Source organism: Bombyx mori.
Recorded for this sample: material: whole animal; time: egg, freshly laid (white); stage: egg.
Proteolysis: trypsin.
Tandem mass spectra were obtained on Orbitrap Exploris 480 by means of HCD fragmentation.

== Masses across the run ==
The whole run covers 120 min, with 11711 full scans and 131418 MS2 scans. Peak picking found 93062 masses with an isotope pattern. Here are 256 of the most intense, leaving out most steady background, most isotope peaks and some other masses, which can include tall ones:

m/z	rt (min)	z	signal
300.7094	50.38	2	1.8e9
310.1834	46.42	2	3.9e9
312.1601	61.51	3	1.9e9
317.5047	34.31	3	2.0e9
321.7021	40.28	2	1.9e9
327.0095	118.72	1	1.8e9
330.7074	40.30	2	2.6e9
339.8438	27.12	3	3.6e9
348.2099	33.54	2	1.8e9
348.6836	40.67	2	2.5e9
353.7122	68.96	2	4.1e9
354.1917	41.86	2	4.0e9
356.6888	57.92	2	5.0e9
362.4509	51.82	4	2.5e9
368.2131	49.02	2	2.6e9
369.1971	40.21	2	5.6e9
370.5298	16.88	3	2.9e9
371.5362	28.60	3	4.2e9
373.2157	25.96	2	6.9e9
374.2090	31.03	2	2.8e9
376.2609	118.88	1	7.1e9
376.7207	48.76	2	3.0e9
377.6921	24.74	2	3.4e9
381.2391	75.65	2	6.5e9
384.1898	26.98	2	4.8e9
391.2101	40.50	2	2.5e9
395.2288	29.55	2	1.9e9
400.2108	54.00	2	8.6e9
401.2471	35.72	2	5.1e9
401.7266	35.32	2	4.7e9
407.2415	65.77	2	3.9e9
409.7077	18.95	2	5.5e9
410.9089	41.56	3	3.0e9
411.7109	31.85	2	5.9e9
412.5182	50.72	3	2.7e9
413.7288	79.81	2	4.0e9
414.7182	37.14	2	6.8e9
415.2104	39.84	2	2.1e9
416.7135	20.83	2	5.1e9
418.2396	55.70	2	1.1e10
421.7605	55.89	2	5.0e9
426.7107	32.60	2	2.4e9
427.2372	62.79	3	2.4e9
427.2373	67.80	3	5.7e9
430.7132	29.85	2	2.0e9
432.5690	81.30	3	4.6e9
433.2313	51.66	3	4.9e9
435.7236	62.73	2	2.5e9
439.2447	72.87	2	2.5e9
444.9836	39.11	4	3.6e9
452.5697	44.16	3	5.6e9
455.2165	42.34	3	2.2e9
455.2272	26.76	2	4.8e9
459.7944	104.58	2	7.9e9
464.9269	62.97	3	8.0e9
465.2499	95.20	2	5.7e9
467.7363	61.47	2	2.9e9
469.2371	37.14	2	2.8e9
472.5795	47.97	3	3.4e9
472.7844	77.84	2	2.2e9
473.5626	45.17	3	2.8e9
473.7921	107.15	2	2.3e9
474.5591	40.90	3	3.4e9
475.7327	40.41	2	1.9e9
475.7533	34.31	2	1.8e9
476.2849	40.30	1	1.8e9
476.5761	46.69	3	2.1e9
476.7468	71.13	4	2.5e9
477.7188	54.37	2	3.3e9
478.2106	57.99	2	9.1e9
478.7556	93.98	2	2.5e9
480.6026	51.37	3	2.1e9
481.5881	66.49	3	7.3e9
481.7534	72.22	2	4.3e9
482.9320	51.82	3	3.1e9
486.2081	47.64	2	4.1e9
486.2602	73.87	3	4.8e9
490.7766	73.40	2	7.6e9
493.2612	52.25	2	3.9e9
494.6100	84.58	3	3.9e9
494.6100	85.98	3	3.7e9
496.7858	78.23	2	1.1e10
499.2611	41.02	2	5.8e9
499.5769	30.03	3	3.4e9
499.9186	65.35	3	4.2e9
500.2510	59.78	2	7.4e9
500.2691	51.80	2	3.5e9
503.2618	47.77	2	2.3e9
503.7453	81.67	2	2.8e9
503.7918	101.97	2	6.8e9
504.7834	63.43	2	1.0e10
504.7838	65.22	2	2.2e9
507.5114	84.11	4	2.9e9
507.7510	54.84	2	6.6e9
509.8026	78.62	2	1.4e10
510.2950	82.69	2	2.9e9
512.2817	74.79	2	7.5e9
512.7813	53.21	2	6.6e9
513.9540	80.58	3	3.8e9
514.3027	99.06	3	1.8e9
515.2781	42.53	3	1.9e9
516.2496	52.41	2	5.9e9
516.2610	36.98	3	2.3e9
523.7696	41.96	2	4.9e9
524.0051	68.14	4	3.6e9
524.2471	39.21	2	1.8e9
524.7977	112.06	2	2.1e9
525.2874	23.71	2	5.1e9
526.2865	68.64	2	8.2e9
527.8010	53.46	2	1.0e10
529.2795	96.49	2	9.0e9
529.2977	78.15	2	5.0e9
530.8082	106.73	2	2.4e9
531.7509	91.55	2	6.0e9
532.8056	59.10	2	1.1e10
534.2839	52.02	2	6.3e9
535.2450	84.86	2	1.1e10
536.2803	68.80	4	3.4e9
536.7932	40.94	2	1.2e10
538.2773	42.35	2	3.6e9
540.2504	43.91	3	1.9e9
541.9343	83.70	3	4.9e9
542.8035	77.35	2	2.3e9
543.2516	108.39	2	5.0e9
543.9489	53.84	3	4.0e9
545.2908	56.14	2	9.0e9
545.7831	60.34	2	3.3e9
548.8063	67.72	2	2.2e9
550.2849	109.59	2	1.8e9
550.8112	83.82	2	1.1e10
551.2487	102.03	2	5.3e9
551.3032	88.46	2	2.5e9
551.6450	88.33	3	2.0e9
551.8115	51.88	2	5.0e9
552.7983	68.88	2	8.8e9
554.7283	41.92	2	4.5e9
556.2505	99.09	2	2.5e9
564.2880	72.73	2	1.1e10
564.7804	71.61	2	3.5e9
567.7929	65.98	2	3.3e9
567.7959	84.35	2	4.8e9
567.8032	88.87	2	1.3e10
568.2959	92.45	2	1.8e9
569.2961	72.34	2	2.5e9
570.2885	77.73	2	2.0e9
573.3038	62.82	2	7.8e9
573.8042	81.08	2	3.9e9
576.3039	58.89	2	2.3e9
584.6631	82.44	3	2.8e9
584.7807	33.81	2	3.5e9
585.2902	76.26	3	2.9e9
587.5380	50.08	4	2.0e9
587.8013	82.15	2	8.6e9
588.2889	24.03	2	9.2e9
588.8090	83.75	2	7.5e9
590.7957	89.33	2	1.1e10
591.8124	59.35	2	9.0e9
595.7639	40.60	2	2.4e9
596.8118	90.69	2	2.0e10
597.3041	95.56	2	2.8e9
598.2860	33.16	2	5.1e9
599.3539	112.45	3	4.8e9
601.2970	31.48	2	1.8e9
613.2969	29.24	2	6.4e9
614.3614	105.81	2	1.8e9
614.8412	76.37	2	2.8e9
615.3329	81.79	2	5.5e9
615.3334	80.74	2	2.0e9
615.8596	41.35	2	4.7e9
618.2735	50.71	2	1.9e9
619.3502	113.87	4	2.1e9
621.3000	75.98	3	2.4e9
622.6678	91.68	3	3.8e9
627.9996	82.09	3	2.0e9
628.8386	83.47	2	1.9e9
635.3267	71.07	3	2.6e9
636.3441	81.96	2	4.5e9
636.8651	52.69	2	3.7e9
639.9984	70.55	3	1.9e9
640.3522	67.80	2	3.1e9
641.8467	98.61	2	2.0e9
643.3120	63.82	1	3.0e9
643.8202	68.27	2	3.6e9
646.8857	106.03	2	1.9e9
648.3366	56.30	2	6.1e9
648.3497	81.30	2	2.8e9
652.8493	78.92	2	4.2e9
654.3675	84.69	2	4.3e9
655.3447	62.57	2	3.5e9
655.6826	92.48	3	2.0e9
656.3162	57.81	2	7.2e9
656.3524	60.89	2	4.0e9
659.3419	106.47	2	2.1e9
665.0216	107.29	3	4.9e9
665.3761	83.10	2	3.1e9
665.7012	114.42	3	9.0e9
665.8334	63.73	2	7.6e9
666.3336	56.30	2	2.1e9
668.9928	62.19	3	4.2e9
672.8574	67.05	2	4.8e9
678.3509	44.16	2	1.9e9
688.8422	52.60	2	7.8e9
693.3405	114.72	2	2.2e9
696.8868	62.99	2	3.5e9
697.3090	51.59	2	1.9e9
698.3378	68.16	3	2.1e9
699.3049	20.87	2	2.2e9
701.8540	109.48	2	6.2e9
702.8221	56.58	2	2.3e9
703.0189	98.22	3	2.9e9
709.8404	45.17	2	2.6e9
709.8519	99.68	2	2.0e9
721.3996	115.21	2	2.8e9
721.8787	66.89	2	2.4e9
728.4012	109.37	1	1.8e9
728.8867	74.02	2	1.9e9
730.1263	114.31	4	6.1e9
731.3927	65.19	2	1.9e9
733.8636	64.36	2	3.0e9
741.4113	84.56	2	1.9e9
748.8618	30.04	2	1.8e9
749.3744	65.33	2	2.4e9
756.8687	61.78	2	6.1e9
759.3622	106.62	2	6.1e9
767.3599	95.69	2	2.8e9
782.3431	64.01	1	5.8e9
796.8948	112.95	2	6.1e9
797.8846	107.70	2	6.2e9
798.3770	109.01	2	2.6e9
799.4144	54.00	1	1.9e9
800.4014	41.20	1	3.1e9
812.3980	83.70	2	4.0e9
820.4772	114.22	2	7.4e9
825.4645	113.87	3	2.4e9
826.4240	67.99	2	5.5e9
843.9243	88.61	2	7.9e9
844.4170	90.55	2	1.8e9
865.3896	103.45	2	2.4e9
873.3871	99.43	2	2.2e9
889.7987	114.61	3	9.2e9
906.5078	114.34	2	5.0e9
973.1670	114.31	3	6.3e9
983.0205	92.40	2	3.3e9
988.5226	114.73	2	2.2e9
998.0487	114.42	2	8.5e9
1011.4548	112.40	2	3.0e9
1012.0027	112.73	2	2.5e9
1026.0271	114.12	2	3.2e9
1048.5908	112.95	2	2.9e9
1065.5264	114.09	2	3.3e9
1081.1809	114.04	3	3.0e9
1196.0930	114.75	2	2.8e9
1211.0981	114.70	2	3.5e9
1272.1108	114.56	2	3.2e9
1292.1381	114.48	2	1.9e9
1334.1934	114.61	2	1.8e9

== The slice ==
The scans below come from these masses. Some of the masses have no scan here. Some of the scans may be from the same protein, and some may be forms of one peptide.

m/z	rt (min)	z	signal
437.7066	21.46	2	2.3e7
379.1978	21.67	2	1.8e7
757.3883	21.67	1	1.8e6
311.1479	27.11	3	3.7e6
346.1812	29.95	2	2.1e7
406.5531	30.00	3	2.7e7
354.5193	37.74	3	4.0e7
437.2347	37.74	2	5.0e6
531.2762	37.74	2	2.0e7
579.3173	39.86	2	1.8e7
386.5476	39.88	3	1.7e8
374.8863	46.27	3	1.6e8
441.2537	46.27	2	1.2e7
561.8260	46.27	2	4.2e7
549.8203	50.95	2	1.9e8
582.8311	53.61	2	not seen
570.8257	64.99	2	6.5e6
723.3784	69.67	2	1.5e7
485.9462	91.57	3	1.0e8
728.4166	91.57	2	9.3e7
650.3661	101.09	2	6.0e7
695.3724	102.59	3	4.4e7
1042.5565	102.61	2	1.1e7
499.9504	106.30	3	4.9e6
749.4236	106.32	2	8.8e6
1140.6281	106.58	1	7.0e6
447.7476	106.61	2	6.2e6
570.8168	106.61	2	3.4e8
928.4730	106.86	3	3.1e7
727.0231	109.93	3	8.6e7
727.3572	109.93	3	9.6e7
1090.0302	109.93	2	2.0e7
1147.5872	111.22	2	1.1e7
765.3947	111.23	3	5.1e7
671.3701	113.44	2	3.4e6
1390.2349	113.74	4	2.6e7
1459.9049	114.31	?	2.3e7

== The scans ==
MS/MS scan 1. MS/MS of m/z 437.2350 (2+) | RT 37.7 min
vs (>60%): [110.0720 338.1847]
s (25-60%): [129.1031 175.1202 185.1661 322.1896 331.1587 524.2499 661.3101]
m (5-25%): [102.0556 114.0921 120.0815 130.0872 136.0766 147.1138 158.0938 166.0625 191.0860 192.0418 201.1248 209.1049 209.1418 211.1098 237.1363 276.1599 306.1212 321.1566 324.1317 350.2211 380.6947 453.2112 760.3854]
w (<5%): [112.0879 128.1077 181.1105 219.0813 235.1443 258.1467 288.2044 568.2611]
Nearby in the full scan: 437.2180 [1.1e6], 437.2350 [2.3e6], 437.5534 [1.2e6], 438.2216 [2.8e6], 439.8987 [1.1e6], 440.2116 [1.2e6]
Explained peaks: y1 175.1202, y2 338.1847, y3 453.2112, y4 524.2499, y5 661.3101, y5(2+) 331.1587, y6 760.3854, y6(2+) 380.6947, b3 350.2211, y1-NH3 158.0938, y2-NH3 321.1566, a2 185.1661, internal-HA-CO 181.1105, internal-HA 209.1049, internal-VH-CO 209.1418, internal-VH 237.1363, internal-HAD 324.1317, Imm-H 110.0720, Imm-R-NH3 112.0879, Imm-Y 136.0766
First choice: LVHADYR
Estimated confidence: firm
From: Ecdysteroid 22-phosphate (eck, Q0PCR8)

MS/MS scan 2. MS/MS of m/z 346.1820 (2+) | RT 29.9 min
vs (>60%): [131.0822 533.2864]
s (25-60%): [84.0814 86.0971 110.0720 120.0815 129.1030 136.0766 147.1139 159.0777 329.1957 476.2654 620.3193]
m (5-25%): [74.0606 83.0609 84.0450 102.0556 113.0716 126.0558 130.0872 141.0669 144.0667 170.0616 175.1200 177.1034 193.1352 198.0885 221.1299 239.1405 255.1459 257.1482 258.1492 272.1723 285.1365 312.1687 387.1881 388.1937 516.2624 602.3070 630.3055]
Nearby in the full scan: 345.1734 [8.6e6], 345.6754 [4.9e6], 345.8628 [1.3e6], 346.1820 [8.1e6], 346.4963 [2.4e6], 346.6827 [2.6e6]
Explained peaks: y1 175.1200, y2 272.1723, y3 329.1957, y4 476.2654, y5 533.2864, y6 620.3193, b2 159.0777, y2-NH3 255.1459, y3-NH3 312.1687, y5-NH3 516.2624, y6-H2O 602.3070, b2-H2O 141.0669, b3-H2O 198.0885, a2 131.0822, Imm-F 120.0815
First choice: ASGFGPR
Estimated confidence: firm
From: Ecdysteroid 22-phosphate (eck, Q0PCR8)

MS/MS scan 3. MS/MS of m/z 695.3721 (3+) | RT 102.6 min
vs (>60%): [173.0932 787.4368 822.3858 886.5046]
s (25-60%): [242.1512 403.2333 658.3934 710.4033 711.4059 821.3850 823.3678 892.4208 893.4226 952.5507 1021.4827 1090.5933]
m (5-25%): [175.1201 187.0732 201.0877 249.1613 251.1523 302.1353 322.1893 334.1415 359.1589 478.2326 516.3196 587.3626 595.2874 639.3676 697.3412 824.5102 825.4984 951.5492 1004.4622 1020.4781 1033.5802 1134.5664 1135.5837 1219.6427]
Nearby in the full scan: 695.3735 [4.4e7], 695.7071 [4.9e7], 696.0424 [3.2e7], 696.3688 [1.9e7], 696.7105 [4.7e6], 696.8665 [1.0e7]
Explained peaks: y1 175.1201, y4 595.2874, y6 821.3850, y7 892.4208, y8 1020.4781, b2 251.1523, b3 322.1893, b6 639.3676, b7 710.4033, b9 951.5492, internal-ALG 242.1512
First choice: LHALGFALQLQAPEQYER
Estimated confidence: firm
From: Ecdysteroid 22-phosphate (eck, Q0PCR8)

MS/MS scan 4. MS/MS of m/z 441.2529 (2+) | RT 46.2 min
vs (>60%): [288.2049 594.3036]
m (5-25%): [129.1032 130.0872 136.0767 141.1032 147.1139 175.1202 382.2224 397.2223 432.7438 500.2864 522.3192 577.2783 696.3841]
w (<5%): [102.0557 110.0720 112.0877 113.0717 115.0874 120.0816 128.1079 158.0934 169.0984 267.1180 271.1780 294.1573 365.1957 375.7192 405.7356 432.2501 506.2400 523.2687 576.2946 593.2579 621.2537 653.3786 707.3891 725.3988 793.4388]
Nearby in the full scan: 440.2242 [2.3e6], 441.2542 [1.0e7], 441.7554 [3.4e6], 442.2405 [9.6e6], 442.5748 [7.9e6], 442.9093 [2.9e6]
Explained peaks: y1 175.1202, y2 288.2049, y4 500.2864, y7(2+) 405.7356, b2 169.0984, b4 382.2224, b6 594.3036, b7 707.3891, y1-NH3 158.0934, y2-NH3 271.1780, y6-NH3 696.3841, y7-NH3 793.4388, y7-NH3(2+) 397.2223, b4-NH3 365.1957, b6-H2O 576.2946, b6-NH3 577.2783, a2 141.1032, precursor-H2O(2+) 432.2501, precursor-NH3(2+) 432.7438, internal-PGRPD 523.2687, Imm-R-NH3 112.0877
First choice: APGRPDLR
Estimated confidence: firm
From: Ecdysteroid 22-phosphate (eck, Q0PCR8)

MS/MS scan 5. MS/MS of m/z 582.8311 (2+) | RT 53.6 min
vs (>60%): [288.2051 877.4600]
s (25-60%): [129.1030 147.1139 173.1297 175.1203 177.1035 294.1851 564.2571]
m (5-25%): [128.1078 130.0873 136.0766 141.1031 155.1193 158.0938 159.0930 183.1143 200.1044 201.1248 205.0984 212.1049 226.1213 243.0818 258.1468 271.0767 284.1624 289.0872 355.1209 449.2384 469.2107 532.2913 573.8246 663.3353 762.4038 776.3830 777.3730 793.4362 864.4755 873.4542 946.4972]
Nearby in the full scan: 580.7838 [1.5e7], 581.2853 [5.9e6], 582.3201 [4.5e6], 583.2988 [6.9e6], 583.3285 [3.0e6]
Explained peaks: y1 175.1203, y2 288.2051, b2 284.1624, b8 877.4600, y1-NH3 158.0938, y7-NH3 793.4362, y8-NH3 864.4755, a1 128.1078, precursor-H2O(2+) 573.8246
First choice: [+42.0106]-LQAPGRPDLR
Estimated confidence: speculative
From: Ecdysteroid 22-phosphate (eck, Q0PCR8), if the peptide is right

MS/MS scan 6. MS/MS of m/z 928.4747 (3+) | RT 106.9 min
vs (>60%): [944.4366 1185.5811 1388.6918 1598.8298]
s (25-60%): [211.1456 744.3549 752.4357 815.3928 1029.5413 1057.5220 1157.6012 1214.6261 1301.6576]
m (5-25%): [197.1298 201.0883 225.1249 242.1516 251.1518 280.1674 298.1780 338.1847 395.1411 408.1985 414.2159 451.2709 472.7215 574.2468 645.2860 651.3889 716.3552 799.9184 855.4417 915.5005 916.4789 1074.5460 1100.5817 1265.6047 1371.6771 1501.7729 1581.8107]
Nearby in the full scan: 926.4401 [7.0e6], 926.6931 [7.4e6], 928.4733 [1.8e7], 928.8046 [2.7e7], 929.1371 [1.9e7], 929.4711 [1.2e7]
Explained peaks: y2 338.1847, y3 451.2709, y5 651.3889, y6 752.4357, y7 915.5005, y8 1029.5413, y9 1100.5817, y10 1157.6012, y11 1214.6261, y12 1301.6576, y13 1388.6918, y14 1501.7729, y15 1598.8298, y15(2+) 799.9184, b2 251.1518, b3 414.2159, b4 574.2468, b5 645.2860, b6 744.3549, b7 815.3928, b7(2+) 408.1985, b8 944.4366, b8(2+) 472.7215, b9 1057.5220, b10 1185.5811, y15-NH3 1581.8107, y16-NH3(2+) 855.4417, b11-NH3 1265.6047, a6 716.3552, internal-AE 201.0883, internal-PL 211.1456, internal-LQ 242.1516, internal-PLS-H2O 280.1674, internal-PLS 298.1780, internal-YC[+57.0215]A 395.1411
First choice: LHYC[+57.0215]AVAELQPLSSGGANYTSLLYR
Estimated confidence: firm
From: Ecdysteroid 22-phosphate (eck, Q0PCR8)

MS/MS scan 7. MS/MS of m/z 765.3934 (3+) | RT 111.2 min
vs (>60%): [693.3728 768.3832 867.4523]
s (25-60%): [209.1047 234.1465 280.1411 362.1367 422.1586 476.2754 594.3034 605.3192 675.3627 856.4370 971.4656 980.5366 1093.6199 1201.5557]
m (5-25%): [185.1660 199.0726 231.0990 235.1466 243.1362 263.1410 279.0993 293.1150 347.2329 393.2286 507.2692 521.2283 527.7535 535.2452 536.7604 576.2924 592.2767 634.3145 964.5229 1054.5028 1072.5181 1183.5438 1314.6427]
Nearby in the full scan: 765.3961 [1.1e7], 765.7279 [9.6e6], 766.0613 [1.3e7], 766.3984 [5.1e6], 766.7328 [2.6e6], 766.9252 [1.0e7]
Explained peaks: y2 234.1465, y3 347.2329, y4 476.2754, y5 605.3192, y6 768.3832, y7 867.4523, y8 980.5366, y9 1093.6199, b2 209.1047, b3 280.1411, b4 393.2286, b5 507.2692, b6 594.3034, b7 693.3728, b8 856.4370, b9 971.4656, b10 1072.5181, b10(2+) 536.7604, b11 1201.5557, b12 1314.6427, b6-H2O 576.2924, b7-H2O 675.3627, b10-H2O 1054.5028, b10-H2O(2+) 527.7535, b11-H2O 1183.5438, b11-H2O(2+) 592.2767, internal-TE 231.0990, internal-VY-CO 235.1466, internal-EL 243.1362, internal-VY 263.1410, internal-YD 279.0993, internal-YE 293.1150, internal-YEE 422.1586, internal-VYEE 521.2283, internal-YEEL 535.2452
First choice: AHAINSVYDTELLVYEELSK
Estimated confidence: firm
From: Ecdysteroid 22-phosphate (eck, Q0PCR8)

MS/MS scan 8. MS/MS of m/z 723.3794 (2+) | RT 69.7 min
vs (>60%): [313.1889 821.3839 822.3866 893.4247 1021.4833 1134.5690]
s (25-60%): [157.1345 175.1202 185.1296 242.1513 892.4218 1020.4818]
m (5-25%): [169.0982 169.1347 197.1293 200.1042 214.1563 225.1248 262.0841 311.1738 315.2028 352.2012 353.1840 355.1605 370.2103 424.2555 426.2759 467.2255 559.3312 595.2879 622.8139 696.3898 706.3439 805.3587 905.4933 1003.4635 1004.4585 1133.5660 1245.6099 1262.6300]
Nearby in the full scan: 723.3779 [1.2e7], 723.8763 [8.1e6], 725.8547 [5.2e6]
Relative to scan 3, this peptide measures about 638.35 Da lighter. Shared peaks include that scan's y1, y4, y6, y7 and y8.
Explained peaks: y1 175.1202, y3 467.2255, y4 595.2879, y6 821.3839, y7 892.4218, y8 1020.4818, y9 1133.5660, b2 185.1296, b3 313.1889, b4 426.2759, y8-NH3 1003.4635, a2 157.1345, internal-AP 169.0982, internal-QA 200.1042, internal-LQ-CO 214.1563, internal-LQ 242.1513, internal-PEQ 355.1605, internal-QLQ 370.2103, y8-NH3 13C 1004.4585
First choice: ALQLQAPEQYER
Estimated confidence: firm
From: Ecdysteroid 22-phosphate (eck, Q0PCR8)

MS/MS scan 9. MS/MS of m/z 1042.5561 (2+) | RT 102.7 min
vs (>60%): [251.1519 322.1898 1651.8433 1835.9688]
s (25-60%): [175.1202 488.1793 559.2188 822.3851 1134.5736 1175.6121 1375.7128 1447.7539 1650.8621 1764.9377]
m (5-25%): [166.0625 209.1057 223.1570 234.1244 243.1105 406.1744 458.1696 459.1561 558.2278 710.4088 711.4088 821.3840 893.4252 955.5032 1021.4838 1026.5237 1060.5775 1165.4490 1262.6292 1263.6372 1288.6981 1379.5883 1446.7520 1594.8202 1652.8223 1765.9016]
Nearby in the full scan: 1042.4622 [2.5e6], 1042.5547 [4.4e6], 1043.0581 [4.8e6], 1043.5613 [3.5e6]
Same neutral mass as scan 3, at another charge and at about the same time. Recurring here: that scan's b2, b3, b7, y1 and y6.
Explained peaks: y1 175.1202, y6 821.3840, b2 251.1519, b3 322.1898, b7 710.4088, b17(2+) 955.5032, a2 223.1570
First choice: LHALGFALQLQAPEQYER
Estimated confidence: good
From: Ecdysteroid 22-phosphate (eck, Q0PCR8)

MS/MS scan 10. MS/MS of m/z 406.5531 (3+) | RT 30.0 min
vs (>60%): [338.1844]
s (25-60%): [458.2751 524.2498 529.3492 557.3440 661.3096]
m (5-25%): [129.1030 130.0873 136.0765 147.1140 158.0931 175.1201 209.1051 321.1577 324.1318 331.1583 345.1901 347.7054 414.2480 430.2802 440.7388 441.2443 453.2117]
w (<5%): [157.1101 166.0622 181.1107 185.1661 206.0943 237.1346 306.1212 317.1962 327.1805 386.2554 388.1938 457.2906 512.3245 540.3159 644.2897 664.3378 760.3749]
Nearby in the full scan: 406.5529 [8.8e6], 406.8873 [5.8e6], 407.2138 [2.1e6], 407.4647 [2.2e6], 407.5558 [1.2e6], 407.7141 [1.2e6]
Relative to scan 1, the neutral mass is about 344.18 Da heavier. Recurring here: scan 1's y1, y2, y3, y4, y5, y5(2+) and y6.
Explained peaks: y1 175.1201, y2 338.1844, y3 453.2117, y4 524.2498, y5 661.3096, y5(2+) 331.1583, y6 760.3749, b3 345.1901, b4 458.2751, b5 557.3440, b6(2+) 347.7054, b8(2+) 440.7388, y1-H2O 157.1101, y1-NH3 158.0931, y2-NH3 321.1577, b3-H2O 327.1805, b4-NH3 441.2443, b5-NH3 540.3159, a3 317.1962, a4 430.2802, a5 529.3492, internal-HA-CO 181.1107, internal-HA 209.1051, internal-VH 237.1346, internal-HAD 324.1318, Imm-Y 136.0765
First choice: RSTLVHADYR
Estimated confidence: firm
From: Ecdysteroid 22-phosphate (eck, Q0PCR8)

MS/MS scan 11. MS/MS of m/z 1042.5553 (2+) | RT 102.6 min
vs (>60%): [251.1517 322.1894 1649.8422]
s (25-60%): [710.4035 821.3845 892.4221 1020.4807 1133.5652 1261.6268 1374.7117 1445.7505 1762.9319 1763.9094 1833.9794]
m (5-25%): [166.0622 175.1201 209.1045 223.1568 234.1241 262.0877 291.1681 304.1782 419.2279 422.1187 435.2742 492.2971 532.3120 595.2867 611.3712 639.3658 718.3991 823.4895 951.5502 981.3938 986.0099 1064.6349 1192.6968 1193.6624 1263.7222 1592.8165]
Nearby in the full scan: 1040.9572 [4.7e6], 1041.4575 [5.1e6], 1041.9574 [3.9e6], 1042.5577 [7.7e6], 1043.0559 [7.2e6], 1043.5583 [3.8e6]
Same neutral mass as scan 3, in a different charge state and at about the same time. Shared peaks include scan 3's b6, b7, b9, y1, y4, y6, y7 and y8.
Explained peaks: y1 175.1201, y4 595.2867, y6 821.3845, y7 892.4221, y8 1020.4807, y9 1133.5652, y10 1261.6268, y11 1374.7117, y12 1445.7505, y13 1592.8165, y14 1649.8422, y15 1762.9319, y17(2+) 986.0099, b2 251.1517, b3 322.1894, b4 435.2742, b5 492.2971, b6 639.3658, b7 710.4035, b8 823.4895, b9 951.5502, b10 1064.6349, b11 1192.6968, b12 1263.7222, b3-H2O 304.1782, b16-NH3 1763.9094, a2 223.1568, a6 611.3712, internal-HA 209.1045
First choice: LHALGFALQLQAPEQYER
Estimated confidence: firm
From: Ecdysteroid 22-phosphate (eck, Q0PCR8)

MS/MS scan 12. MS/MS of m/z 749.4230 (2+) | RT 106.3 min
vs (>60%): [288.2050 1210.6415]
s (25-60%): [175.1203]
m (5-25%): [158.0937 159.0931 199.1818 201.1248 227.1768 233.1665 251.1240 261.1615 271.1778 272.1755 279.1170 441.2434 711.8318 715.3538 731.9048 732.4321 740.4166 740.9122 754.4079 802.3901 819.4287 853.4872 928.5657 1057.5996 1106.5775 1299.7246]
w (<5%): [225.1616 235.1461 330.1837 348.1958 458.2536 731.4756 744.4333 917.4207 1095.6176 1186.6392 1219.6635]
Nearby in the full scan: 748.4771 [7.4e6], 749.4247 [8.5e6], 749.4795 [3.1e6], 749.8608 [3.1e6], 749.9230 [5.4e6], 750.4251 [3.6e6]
Explained peaks: y1 175.1203, y2 288.2050, y6 744.4333, y8 928.5657, y9 1057.5996, y10 1186.6392, y11 1299.7246, b3 441.2434, b6 754.4079, b7 853.4872, b9 1095.6176, b10 1210.6415, y1-NH3 158.0937, y2-NH3 271.1778, precursor-H2O(2+) 740.4166, precursor-NH3(2+) 740.9122
First choice: [+42.0106]-RLEEALVLEDLR
Estimated confidence: good
From: Ecdysteroid 22-phosphate (eck, Q0PCR8)

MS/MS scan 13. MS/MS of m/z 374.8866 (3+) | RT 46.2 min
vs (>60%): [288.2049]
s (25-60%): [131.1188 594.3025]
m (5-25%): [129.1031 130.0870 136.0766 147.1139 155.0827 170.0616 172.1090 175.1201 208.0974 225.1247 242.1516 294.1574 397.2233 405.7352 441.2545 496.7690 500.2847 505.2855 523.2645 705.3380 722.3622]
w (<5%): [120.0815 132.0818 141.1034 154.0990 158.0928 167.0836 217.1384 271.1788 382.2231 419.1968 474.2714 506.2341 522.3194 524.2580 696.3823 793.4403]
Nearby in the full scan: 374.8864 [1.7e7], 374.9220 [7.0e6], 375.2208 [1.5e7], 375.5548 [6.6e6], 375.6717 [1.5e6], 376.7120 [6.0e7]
Relative to scan 4, the neutral mass is about 241.15 Da heavier. The two peak together, so the shorter may have broken off the longer in the ion source. Recurring here: scan 4's y1, y2, y4 and y7(2+).
Explained peaks: y1 175.1201, y2 288.2049, y4 500.2847, y7(2+) 405.7352, y8(2+) 441.2545, y9(2+) 505.2855, b2 242.1516, y1-NH3 158.0928, y2-NH3 271.1788, y6-NH3 696.3823, y7-NH3 793.4403, y7-NH3(2+) 397.2233, y9-NH3(2+) 496.7690, b2-NH3 225.1247, internal-PG 155.0827, internal-APGR 382.2231, internal-PGRPD 523.2645
First choice: LQAPGRPDLR
Estimated confidence: firm
From: Ecdysteroid 22-phosphate (eck, Q0PCR8)

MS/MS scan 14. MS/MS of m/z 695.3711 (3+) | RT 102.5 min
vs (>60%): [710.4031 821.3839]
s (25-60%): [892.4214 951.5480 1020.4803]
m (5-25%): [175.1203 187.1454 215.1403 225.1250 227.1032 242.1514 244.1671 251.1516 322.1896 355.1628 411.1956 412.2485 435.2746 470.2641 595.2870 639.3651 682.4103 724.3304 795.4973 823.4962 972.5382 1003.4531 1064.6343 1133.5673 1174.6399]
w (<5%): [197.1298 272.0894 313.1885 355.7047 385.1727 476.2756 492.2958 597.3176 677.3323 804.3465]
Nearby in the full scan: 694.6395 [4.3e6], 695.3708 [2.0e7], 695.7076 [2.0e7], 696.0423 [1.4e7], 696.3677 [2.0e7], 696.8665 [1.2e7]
Same precursor as scan 3 and at about the same time. Shared peaks include scan 3's b6, b7, b9, y1, y4, y6, y7 and y8.
Explained peaks: y1 175.1203, y4 595.2870, y5 724.3304, y6 821.3839, y6(2+) 411.1956, y7 892.4214, y8 1020.4803, y9 1133.5673, b2 251.1516, b3 322.1896, b4 435.2746, b5 492.2958, b6 639.3651, b7 710.4031, b7(2+) 355.7047, b8(2+) 412.2485, b9 951.5480, b9(2+) 476.2756, b10 1064.6343, y8-NH3 1003.4531, a7 682.4103, internal-PE 227.1032, internal-LQ 242.1514, internal-ALQ 313.1885, internal-PEQ 355.1628
First choice: LHALGFALQLQAPEQYER
Estimated confidence: firm
From: Ecdysteroid 22-phosphate (eck, Q0PCR8)

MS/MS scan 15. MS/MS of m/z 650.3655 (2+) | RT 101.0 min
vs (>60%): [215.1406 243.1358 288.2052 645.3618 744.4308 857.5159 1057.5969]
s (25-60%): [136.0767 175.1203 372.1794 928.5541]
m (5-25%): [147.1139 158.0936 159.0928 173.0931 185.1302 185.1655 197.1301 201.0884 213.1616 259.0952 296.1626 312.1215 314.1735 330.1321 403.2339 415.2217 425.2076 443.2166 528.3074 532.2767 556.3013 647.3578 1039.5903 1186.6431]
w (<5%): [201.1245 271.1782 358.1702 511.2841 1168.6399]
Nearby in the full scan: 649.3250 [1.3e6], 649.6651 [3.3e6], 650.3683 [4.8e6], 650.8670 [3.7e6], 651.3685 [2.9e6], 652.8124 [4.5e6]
Compared with scan 12, this peptide measures about 198.12 Da lighter. Shared peaks include scan 12's y1, y2, y6, y8, y9 and y10. Moved by the same mass: scan 12's b3 to 243.1358 (b2 here), b6 to 556.3013 (b5 here).
Explained peaks: y1 175.1203, y2 288.2052, y3 403.2339, y4 532.2767, y5 645.3618, y6 744.4308, y7 857.5159, y8 928.5541, y9 1057.5969, y10 1186.6431, b2 243.1358, b3 372.1794, b4 443.2166, b5 556.3013, y1-NH3 158.0936, y2-NH3 271.1782, y9-H2O 1039.5903, y10-H2O 1168.6399, b4-H2O 425.2076, a2 215.1406, a4 415.2217, a5 528.3074, internal-EA-CO 173.0931, internal-AL 185.1302, internal-LV-CO 185.1655, internal-EA 201.0884, internal-LV 213.1616, internal-EE 259.0952, internal-EAL-H2O 296.1626, internal-EEA-H2O 312.1215, internal-EAL 314.1735, internal-EEA 330.1321
First choice: LEEALVLEDLR
Estimated confidence: firm
From: Ecdysteroid 22-phosphate (eck, Q0PCR8)

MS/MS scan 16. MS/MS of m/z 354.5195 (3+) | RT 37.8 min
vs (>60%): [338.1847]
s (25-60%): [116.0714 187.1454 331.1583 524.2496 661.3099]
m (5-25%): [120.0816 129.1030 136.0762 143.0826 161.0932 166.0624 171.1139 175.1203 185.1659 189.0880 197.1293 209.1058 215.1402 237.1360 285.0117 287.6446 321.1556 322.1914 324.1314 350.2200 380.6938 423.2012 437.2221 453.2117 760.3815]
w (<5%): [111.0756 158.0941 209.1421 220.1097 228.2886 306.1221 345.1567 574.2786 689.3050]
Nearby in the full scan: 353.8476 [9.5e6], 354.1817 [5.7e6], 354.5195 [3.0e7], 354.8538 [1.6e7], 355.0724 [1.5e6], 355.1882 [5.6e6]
Against scan 10, this peptide measures about 156.10 Da lighter. Recurring here: that scan's y1, y2, y3, y4, y5, y5(2+) and y6. Shifted by that mass: that scan's b3 to 189.0880 (b2 here).
Explained peaks: y1 175.1203, y2 338.1847, y3 453.2117, y4 524.2496, y5 661.3099, y5(2+) 331.1583, y6 760.3815, y6(2+) 380.6938, b2 189.0880, y1-NH3 158.0941, y2-NH3 321.1556, a2 161.0932, internal-TL-CO 187.1454, internal-TL-H2O 197.1293, internal-HA 209.1058, internal-VH-CO 209.1421, internal-TL 215.1402, internal-VH 237.1360, internal-HAD 324.1314, internal-LVH 350.2200, internal-VHAD 423.2012, Imm-Y 136.0762
First choice: STLVHADYR
Estimated confidence: firm
From: Ecdysteroid 22-phosphate (eck, Q0PCR8)

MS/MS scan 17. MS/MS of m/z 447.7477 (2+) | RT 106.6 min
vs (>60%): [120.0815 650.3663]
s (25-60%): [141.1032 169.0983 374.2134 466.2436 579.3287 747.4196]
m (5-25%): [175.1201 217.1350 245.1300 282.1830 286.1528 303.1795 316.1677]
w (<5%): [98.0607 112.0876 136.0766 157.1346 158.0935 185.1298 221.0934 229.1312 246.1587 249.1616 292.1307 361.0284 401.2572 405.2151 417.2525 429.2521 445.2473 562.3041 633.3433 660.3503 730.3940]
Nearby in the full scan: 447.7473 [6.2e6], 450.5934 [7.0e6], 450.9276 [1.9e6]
Explained peaks: y1 175.1201, y2 246.1587, y3 303.1795, y4 466.2436, y5 579.3287, y6 650.3663, y7 747.4196, y7(2+) 374.2134, b2 245.1300, b3 316.1677, b4 429.2521, y1-NH3 158.0935, y2-NH3 229.1312, y3-NH3 286.1528, y5-NH3 562.3041, y6-NH3 633.3433, y7-NH3 730.3940, a2 217.1350, a4 401.2572, internal-PA-CO 141.1032, internal-AL-CO 157.1346, internal-PA 169.0983, internal-AL 185.1298, internal-YG 221.0934, internal-PAL 282.1830, internal-YGA 292.1307, internal-ALYG 405.2151, internal-PALY 445.2473, Imm-R-NH3 112.0876, Imm-F 120.0815, Imm-Y 136.0766
First choice: FPALYGAR
Estimated confidence: firm
From: Ecdysteroid 22-phosphate (eck, Q0PCR8)

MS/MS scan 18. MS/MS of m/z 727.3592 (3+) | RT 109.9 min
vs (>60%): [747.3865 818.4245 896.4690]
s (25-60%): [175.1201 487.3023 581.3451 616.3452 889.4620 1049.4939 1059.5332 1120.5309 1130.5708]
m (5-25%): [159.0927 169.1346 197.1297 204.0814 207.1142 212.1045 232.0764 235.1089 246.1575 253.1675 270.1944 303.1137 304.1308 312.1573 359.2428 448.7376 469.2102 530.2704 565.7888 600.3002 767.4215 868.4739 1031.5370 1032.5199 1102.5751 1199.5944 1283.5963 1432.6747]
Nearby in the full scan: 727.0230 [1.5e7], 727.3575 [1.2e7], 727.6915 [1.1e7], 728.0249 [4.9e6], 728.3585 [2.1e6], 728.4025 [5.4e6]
Explained peaks: y1 175.1201, y2 246.1575, y3 359.2428, y4 487.3023, y5 616.3452, y6 747.3865, y7 818.4245, y8 889.4620, y9 1049.4939, y10 1120.5309, y11 1283.5963, b2 270.1944, b5 581.3451, b6 767.4215, b7 896.4690, b7(2+) 448.7376, b8 1059.5332, b8(2+) 530.2704, b9 1130.5708, b9(2+) 565.7888, b12 1432.6747, b2-NH3 253.1675, a7 868.4739, a8 1031.5370, a9 1102.5751, internal-PV-CO 169.1346, internal-PV 197.1297, internal-AC[+57.0215]-CO 204.0814, internal-YA-CO 207.1142, internal-AC[+57.0215] 232.0764, internal-YA 235.1089, internal-AC[+57.0215]A 303.1137, internal-PVD 312.1573, Imm-W 159.0927
First choice: LRPVDWEYAC[+57.0215]AAMEQLAR isolated at M+1
Estimated confidence: firm
From: Ecdysteroid 22-phosphate (eck, Q0PCR8)

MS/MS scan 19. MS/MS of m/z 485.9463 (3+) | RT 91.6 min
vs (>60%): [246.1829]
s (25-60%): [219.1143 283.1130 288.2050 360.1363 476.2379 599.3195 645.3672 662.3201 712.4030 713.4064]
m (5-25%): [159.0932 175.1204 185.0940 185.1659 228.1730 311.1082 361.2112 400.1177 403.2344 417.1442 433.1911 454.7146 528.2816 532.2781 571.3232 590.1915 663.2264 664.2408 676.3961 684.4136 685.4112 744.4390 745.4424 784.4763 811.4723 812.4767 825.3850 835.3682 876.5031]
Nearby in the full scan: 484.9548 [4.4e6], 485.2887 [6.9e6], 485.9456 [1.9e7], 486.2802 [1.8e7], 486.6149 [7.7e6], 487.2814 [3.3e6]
Relative to scan 12, this peptide measures about 42.01 Da lighter. Recurring here: scan 12's y1, y2 and y6. Moved by the same mass: scan 12's b6 to 712.4030, b7 to 811.4723.
Explained peaks: y1 175.1204, y2 288.2050, y3 403.2344, y4 532.2781, y5 645.3672, y6 744.4390, b4 528.2816, b5 599.3195, b6 712.4030, b7 811.4723, a5 571.3232, a6 684.4136
First choice: RLEEALVLEDLR
Estimated confidence: firm
From: Ecdysteroid 22-phosphate (eck, Q0PCR8)

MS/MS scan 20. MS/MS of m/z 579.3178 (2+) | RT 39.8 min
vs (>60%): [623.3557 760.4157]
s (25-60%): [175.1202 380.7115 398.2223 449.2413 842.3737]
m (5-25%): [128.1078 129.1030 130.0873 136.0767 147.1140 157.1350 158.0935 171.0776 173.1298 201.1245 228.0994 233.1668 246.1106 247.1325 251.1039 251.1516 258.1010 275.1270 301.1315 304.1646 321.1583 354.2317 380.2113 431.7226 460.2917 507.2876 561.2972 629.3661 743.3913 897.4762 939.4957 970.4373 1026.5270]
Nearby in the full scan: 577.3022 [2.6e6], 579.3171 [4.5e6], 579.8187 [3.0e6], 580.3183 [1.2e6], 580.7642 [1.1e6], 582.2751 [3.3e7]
Explained peaks: y1 175.1202, y4 460.2917, y5 623.3557, y6 760.4157, y6(2+) 380.7115, y7 897.4762, y7(2+) 449.2413, b3 398.2223, y1-NH3 158.0935, y6-NH3 743.3913, b3-H2O 380.2113, a2 233.1668, internal-HH-CO 247.1325, internal-LH 251.1516, internal-HH 275.1270, internal-HY 301.1315, Imm-Y 136.0767
First choice: FLHHYTALR
Estimated confidence: good
Alternatives: FLHHTLAYR [speculative]
From: Ecdysteroid 22-phosphate (eck, Q0PCR8)

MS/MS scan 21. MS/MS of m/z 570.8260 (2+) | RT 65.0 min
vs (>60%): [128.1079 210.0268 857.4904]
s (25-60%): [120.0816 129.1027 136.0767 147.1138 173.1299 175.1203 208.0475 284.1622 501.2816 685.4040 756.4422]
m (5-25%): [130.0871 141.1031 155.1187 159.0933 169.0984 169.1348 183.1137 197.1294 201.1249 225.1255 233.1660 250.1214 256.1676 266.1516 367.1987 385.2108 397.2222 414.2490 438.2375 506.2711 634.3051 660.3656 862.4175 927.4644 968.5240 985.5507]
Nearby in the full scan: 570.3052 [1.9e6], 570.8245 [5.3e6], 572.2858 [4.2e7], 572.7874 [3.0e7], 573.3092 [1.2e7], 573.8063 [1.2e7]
Explained peaks: y1 175.1203, y4 414.2490, y5 501.2816, y7 685.4040, y8 756.4422, y9 857.4904, y10 985.5507, b2 284.1622, b3 385.2108, y4-NH3 397.2222, y10-NH3 968.5240, b2-H2O 266.1516, b3-H2O 367.1987, b4-H2O 438.2375, a1 128.1079, a2 256.1676, internal-PA-CO 141.1031, internal-PA 169.0984
First choice: [+42.0106]-LQTALASPAAR
Estimated confidence: good
From: Ecdysteroid 22-phosphate (eck, Q0PCR8)

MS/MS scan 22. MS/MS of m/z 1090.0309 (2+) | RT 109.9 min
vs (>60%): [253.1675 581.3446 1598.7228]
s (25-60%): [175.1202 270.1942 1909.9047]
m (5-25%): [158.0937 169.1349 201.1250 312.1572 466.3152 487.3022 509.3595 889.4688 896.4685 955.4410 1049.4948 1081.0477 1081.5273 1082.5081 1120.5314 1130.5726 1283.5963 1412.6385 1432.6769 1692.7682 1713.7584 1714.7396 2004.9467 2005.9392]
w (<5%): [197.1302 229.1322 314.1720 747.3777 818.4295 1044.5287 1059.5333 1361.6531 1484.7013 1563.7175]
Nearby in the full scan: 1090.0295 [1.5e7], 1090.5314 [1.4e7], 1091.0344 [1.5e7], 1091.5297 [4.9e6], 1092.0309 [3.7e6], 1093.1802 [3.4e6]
Explained peaks: y1 175.1202, y4 487.3022, y7 818.4295, y8 889.4688, y9 1049.4948, y10 1120.5314, y11 1283.5963, y12 1412.6385, y13 1598.7228, y14 1713.7584, y16(2+) 955.4410, b2 270.1942, b4 466.3152, b5 581.3446, b7 896.4685, b8 1059.5333, b9 1130.5726, b12 1432.6769, b13 1563.7175, b14 1692.7682, b17 2004.9467, y1-NH3 158.0937, y2-NH3 229.1322, b2-NH3 253.1675, precursor-NH3(2+) 1081.5273, internal-PV-CO 169.1349, internal-PV 197.1302, internal-PVD 312.1572, b17 13C 2005.9392
First choice: LRPVDWEYAC[+57.0215]AAMEQLAR
Estimated confidence: firm
From: Ecdysteroid 22-phosphate (eck, Q0PCR8)

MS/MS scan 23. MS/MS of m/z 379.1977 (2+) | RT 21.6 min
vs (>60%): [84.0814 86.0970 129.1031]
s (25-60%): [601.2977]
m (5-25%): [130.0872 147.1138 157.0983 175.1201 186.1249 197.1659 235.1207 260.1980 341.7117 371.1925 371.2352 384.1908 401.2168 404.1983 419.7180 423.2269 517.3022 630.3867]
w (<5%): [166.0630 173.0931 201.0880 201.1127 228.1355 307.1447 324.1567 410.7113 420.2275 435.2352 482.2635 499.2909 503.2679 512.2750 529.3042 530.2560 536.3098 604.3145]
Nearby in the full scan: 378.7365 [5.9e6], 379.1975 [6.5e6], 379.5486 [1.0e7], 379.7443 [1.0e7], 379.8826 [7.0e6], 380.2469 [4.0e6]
Explained peaks: y1 175.1201, y3 401.2168, y4 530.2560, y5 601.2977, b2 157.0983, b3 228.1355, y3-NH3 384.1908, a2 129.1031
First choice: GVAEPER
Estimated confidence: good
From: Ecdysteroid 22-phosphate (eck, Q0PCR8)

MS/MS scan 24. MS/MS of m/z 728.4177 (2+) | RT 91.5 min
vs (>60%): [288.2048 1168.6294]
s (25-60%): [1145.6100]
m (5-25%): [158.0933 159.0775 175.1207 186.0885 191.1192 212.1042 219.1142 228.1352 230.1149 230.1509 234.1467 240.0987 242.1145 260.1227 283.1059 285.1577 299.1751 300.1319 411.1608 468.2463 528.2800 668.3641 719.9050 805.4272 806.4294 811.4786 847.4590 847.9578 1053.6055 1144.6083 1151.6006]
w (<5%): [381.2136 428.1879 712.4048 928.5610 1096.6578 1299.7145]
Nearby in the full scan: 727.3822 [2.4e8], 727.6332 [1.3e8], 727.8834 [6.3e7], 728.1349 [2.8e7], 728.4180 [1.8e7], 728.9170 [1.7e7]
Same neutral mass as scan 19, at another charge and at about the same time. The peaks in common include that scan's b4, b6, b7, y1 and y2.
Explained peaks: y1 175.1207, y2 288.2048, y8 928.5610, y11 1299.7145, b4 528.2800, b6 712.4048, b7 811.4786, b9 1053.6055, b10 1168.6294, y1-NH3 158.0933, b10-NH3 1151.6006, precursor-NH3(2+) 719.9050
First choice: RLEEALVLEDLR
Estimated confidence: firm
From: Ecdysteroid 22-phosphate (eck, Q0PCR8)
Further peaks fit a co-eluting peptide: SATQGNQQINAVFATTKPEIHSLSFSK (4+, m/z 726.88): b2 159.0775, y2 234.1467, y3 381.2136, y4 468.2463, y6 668.3641, y7 805.4272, y10 1144.6083

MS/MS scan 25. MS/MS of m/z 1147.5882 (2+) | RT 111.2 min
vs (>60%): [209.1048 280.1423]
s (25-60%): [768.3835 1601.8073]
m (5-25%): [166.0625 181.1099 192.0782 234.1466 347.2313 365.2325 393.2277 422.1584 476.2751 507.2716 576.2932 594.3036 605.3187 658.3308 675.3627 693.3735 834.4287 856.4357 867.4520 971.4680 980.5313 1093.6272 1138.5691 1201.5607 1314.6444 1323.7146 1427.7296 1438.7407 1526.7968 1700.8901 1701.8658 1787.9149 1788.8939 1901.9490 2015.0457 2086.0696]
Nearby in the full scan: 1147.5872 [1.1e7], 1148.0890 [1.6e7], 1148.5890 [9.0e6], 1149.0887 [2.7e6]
The same neutral mass as scan 7, at another charge and at about the same time. The peaks in common include that scan's y2, y3, y4, y5, y6, y7, y8 and y9.
Explained peaks: y2 234.1466, y3 347.2313, y4 476.2751, y5 605.3187, y6 768.3835, y7 867.4520, y8 980.5313, y9 1093.6272, y11 1323.7146, y12 1438.7407, y13 1601.8073, y14 1700.8901, y15 1787.9149, y16 1901.9490, y17 2015.0457, y18 2086.0696, b2 209.1048, b3 280.1423, b4 393.2277, b5 507.2716, b6 594.3036, b7 693.3735, b8 856.4357, b9 971.4680, b11 1201.5607, b12 1314.6444, b13 1427.7296, b14 1526.7968, b6-H2O 576.2932, b7-H2O 675.3627, a2 181.1099, a4 365.2325, internal-YEE 422.1584
First choice: AHAINSVYDTELLVYEELSK
Estimated confidence: firm
From: Ecdysteroid 22-phosphate (eck, Q0PCR8)

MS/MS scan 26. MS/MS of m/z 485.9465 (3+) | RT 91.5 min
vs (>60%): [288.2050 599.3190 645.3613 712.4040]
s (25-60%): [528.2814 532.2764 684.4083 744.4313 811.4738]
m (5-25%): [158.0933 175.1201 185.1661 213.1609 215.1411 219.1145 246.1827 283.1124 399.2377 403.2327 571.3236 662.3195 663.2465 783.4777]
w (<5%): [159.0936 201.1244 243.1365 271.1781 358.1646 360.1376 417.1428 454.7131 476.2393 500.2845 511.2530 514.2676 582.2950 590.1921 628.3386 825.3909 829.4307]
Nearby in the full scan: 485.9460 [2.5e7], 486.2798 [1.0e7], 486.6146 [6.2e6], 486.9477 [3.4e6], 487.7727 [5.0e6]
Same precursor as scan 19 and at about the same time. Shared peaks include that scan's b6, b7, y1, y2, y3, y4, y5 and y6.
Explained peaks: y1 175.1201, y2 288.2050, y3 403.2327, y4 532.2764, y5 645.3613, y6 744.4313, b3 399.2377, b4 528.2814, b5 599.3190, b6 712.4040, b7 811.4738, y1-NH3 158.0933, y2-NH3 271.1781, y4-H2O 514.2676, y5-NH3 628.3386, b4-NH3 511.2530, b5-NH3 582.2950, a4 500.2845, a5 571.3236, a6 684.4083, a7 783.4777, internal-LV-CO 185.1661, internal-LV 213.1609, internal-LE-CO 215.1411, internal-LE 243.1365, internal-LED 358.1646
First choice: RLEEALVLEDLR
Estimated confidence: firm
From: Ecdysteroid 22-phosphate (eck, Q0PCR8)

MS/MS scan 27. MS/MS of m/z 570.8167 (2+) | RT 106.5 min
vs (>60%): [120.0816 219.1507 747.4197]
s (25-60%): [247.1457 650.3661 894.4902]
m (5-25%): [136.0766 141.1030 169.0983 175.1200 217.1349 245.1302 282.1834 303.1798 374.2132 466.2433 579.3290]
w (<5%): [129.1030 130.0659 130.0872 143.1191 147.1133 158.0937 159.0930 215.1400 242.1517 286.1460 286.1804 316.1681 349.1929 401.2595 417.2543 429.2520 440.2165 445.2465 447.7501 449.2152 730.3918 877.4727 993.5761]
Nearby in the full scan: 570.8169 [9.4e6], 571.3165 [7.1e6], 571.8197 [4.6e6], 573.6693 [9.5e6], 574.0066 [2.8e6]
Relative to scan 17, this peptide measures about 246.14 Da heavier. The two peak together, so the shorter may have broken off the longer in the ion source. The peaks in common include scan 17's y1, y3, y4, y5, y6, y7 and y7(2+).
Explained peaks: y1 175.1200, y3 303.1798, y4 466.2433, y5 579.3290, y6 650.3661, y7 747.4197, y7(2+) 374.2132, y8 894.4902, y8(2+) 447.7501, b2 247.1457, y1-NH3 158.0937, y4-NH3 449.2152, y7-NH3 730.3918, b8-H2O 877.4727, a2 219.1507, internal-PA-CO 141.1030, internal-PA 169.0983, internal-FP-CO 217.1349, internal-FP 245.1302, internal-PAL 282.1834, internal-FPA 316.1681, internal-FPAL 429.2520, internal-PALY 445.2465, Imm-F 120.0816, Imm-Y 136.0766
First choice: FVFPALYGAR
Estimated confidence: firm
From: Ecdysteroid 22-phosphate (eck, Q0PCR8)

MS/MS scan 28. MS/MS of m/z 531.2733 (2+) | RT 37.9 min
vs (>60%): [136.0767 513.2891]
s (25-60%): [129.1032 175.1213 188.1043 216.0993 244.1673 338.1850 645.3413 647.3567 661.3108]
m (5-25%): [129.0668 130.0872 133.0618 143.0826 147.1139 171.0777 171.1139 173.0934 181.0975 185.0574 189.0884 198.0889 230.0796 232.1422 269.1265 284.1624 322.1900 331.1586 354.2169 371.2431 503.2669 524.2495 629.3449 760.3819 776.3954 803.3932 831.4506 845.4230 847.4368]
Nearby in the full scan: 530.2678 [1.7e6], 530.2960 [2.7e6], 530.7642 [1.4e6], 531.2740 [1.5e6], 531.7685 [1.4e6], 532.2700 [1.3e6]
The same neutral mass as scan 16, at another charge and at about the same time. Shared peaks include that scan's b2, y1, y2, y4, y5, y5(2+) and y6.
Explained peaks: y1 175.1213, y2 338.1850, y4 524.2495, y5 661.3108, y5(2+) 331.1586, y6 760.3819, b2 189.0884, b2-H2O 171.0777, b3-H2O 284.1624, Imm-Y 136.0767
First choice: STLVHADYR
Estimated confidence: firm
From: Ecdysteroid 22-phosphate (eck, Q0PCR8)

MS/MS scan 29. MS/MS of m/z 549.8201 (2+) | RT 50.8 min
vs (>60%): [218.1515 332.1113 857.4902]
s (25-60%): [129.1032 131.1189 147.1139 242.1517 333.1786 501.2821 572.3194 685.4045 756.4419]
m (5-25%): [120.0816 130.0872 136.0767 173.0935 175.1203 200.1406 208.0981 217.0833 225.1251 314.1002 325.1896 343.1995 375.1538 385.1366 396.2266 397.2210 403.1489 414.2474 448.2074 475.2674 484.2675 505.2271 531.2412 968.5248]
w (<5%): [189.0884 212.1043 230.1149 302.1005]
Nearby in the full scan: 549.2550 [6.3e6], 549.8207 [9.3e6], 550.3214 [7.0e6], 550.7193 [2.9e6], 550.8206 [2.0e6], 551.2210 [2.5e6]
Compared with scan 21, this peptide measures about 42.01 Da lighter. Recurring here: that scan's y1, y4, y5, y7, y8 and y9. Moved by the same mass: scan 21's b2 to 242.1517, b3 to 343.1995.
Explained peaks: y1 175.1203, y4 414.2474, y5 501.2821, y6 572.3194, y7 685.4045, y8 756.4419, y9 857.4902, b2 242.1517, b3 343.1995, y4-NH3 397.2210, y10-NH3 968.5248, b2-NH3 225.1251, b3-H2O 325.1896, b4-H2O 396.2266, internal-TA 173.0935, internal-QT-H2O 212.1043, internal-QT 230.1149
First choice: LQTALASPAAR
Estimated confidence: firm
From: Ecdysteroid 22-phosphate (eck, Q0PCR8)

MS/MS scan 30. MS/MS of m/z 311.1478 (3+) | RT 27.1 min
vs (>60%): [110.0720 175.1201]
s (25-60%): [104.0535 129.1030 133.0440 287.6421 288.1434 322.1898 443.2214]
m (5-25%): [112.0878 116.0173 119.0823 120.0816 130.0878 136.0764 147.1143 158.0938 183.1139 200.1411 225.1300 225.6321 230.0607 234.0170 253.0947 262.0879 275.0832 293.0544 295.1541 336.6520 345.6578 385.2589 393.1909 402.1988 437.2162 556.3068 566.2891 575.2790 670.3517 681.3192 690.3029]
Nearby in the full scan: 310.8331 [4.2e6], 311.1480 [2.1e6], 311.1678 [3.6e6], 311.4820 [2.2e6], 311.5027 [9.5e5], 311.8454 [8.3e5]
Explained peaks: y1 175.1201, y3 443.2214, y4 556.3068, y5 670.3517, b2 262.0879, y1-NH3 158.0938, y2-NH3 295.1541, Imm-M 104.0535, Imm-H 110.0720, Imm-R-NH3 112.0878, Imm-C(cam) 133.0440
First choice: TC[+57.0215]NLMHR
Estimated confidence: firm
From: Ecdysteroid 22-phosphate (eck, Q0PCR8)

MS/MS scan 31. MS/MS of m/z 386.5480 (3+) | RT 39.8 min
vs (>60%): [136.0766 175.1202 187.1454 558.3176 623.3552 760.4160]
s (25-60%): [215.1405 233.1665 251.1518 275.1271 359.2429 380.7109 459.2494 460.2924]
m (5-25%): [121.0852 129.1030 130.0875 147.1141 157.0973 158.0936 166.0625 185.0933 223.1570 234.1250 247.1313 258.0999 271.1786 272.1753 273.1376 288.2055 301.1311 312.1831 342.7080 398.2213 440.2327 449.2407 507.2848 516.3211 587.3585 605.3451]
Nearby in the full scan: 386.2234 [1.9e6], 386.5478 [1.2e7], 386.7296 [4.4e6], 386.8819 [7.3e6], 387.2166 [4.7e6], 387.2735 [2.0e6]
The same neutral mass as scan 20, in a different charge state and at about the same time. Recurring here: scan 20's b3, y1, y4, y5, y6, y6(2+) and y7(2+).
Explained peaks: y1 175.1202, y2 288.2055, y3 359.2429, y4 460.2924, y5 623.3552, y5(2+) 312.1831, y6 760.4160, y6(2+) 380.7109, y7(2+) 449.2407, b3 398.2213, y1-NH3 158.0936, y2-NH3 271.1786, y5-H2O 605.3451, y7-H2O(2+) 440.2327, a2 233.1665, internal-LH-CO 223.1570, internal-HH-CO 247.1313, internal-LH 251.1518, internal-HY-CO 273.1376, internal-HH 275.1271, internal-HY 301.1311, Imm-Y 136.0766
First choice: FLHHYTALR
Estimated confidence: firm
From: Ecdysteroid 22-phosphate (eck, Q0PCR8)

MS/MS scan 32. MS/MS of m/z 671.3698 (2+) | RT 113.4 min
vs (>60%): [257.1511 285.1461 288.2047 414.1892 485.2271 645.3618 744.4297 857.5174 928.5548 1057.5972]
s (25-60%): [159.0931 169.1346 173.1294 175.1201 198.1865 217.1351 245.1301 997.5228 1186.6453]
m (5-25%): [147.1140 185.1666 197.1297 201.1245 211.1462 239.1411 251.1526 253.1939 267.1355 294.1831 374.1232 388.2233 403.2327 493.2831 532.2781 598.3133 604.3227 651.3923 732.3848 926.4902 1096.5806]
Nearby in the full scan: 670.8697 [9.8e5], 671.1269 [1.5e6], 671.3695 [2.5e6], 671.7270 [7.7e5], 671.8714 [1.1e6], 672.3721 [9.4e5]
Relative to scan 15, this peptide measures about 42.01 Da heavier. Recurring here: scan 15's y3, y4, y5, y6, y7, y8, y9 and y10. Shifted by that mass: that scan's b2 to 285.1461, b3 to 414.1892, b4 to 485.2271, b5 to 598.3133.
Explained peaks: y1 175.1201, y2 288.2047, y3 403.2327, y4 532.2781, y5 645.3618, y6 744.4297, y7 857.5174, y8 928.5548, y9 1057.5972, y10 1186.6453, b2 285.1461, b3 414.1892, b4 485.2271, b5 598.3133, b2-H2O 267.1355, a2 257.1511
First choice: [+42.0106]-LEEALVLEDLR
Estimated confidence: good
From: Ecdysteroid 22-phosphate (eck, Q0PCR8)

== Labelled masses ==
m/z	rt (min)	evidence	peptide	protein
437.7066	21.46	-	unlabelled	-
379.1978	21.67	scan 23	GVAEPER	eck
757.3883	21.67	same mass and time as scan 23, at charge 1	GVAEPER	eck
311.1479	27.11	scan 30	TC[+57.0215]NLMHR	eck
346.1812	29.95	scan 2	ASGFGPR	eck
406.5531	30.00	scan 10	RSTLVHADYR	eck
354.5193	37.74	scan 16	STLVHADYR	eck
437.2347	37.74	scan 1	LVHADYR	eck
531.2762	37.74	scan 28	STLVHADYR	eck
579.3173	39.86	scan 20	FLHHYTALR	eck
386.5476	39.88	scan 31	FLHHYTALR	eck
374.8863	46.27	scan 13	LQAPGRPDLR	eck
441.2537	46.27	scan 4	APGRPDLR	eck
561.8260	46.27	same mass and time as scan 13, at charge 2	LQAPGRPDLR	eck
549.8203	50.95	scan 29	LQTALASPAAR	eck
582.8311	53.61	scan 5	[+42.0106]-LQAPGRPDLR (only a guess)	eck, if the peptide is right
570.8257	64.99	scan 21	[+42.0106]-LQTALASPAAR	eck
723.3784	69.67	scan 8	ALQLQAPEQYER	eck
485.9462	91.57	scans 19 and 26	RLEEALVLEDLR	eck
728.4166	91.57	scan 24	RLEEALVLEDLR	eck
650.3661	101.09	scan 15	LEEALVLEDLR	eck
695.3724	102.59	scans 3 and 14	LHALGFALQLQAPEQYER	eck
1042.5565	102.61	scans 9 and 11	LHALGFALQLQAPEQYER	eck
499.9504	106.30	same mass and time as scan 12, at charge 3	[+42.0106]-RLEEALVLEDLR	eck
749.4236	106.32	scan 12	[+42.0106]-RLEEALVLEDLR	eck
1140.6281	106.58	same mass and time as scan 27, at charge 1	FVFPALYGAR	eck
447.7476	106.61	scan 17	FPALYGAR	eck
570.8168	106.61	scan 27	FVFPALYGAR	eck
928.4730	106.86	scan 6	LHYC[+57.0215]AVAELQPLSSGGANYTSLLYR	eck
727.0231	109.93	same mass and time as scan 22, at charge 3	LRPVDWEYAC[+57.0215]AAMEQLAR	eck
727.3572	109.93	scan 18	LRPVDWEYAC[+57.0215]AAMEQLAR isolated at M+1	eck
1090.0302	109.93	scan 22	LRPVDWEYAC[+57.0215]AAMEQLAR	eck
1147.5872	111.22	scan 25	AHAINSVYDTELLVYEELSK	eck
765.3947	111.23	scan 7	AHAINSVYDTELLVYEELSK	eck
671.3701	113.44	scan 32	[+42.0106]-LEEALVLEDLR	eck
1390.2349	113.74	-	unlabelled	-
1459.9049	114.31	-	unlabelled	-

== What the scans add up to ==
- Scans 1, 2, 3, 4, 6, 7, 8, 9, 10, 11, 12, 13, 14, 15, 16, 17, 18, 19, 20, 21, 22, 23, 24, 25, 26, 27, 28, 29, 30, 31 and 32: 19 peptides of Ecdysteroid 22-phosphate (eck, Q0PCR8). These scans cover residues 21-45, 48-57, 71-90, 100-116, 119-137, 140-175 and 211-247 of its 386 residues. Scan 5 may belong here too.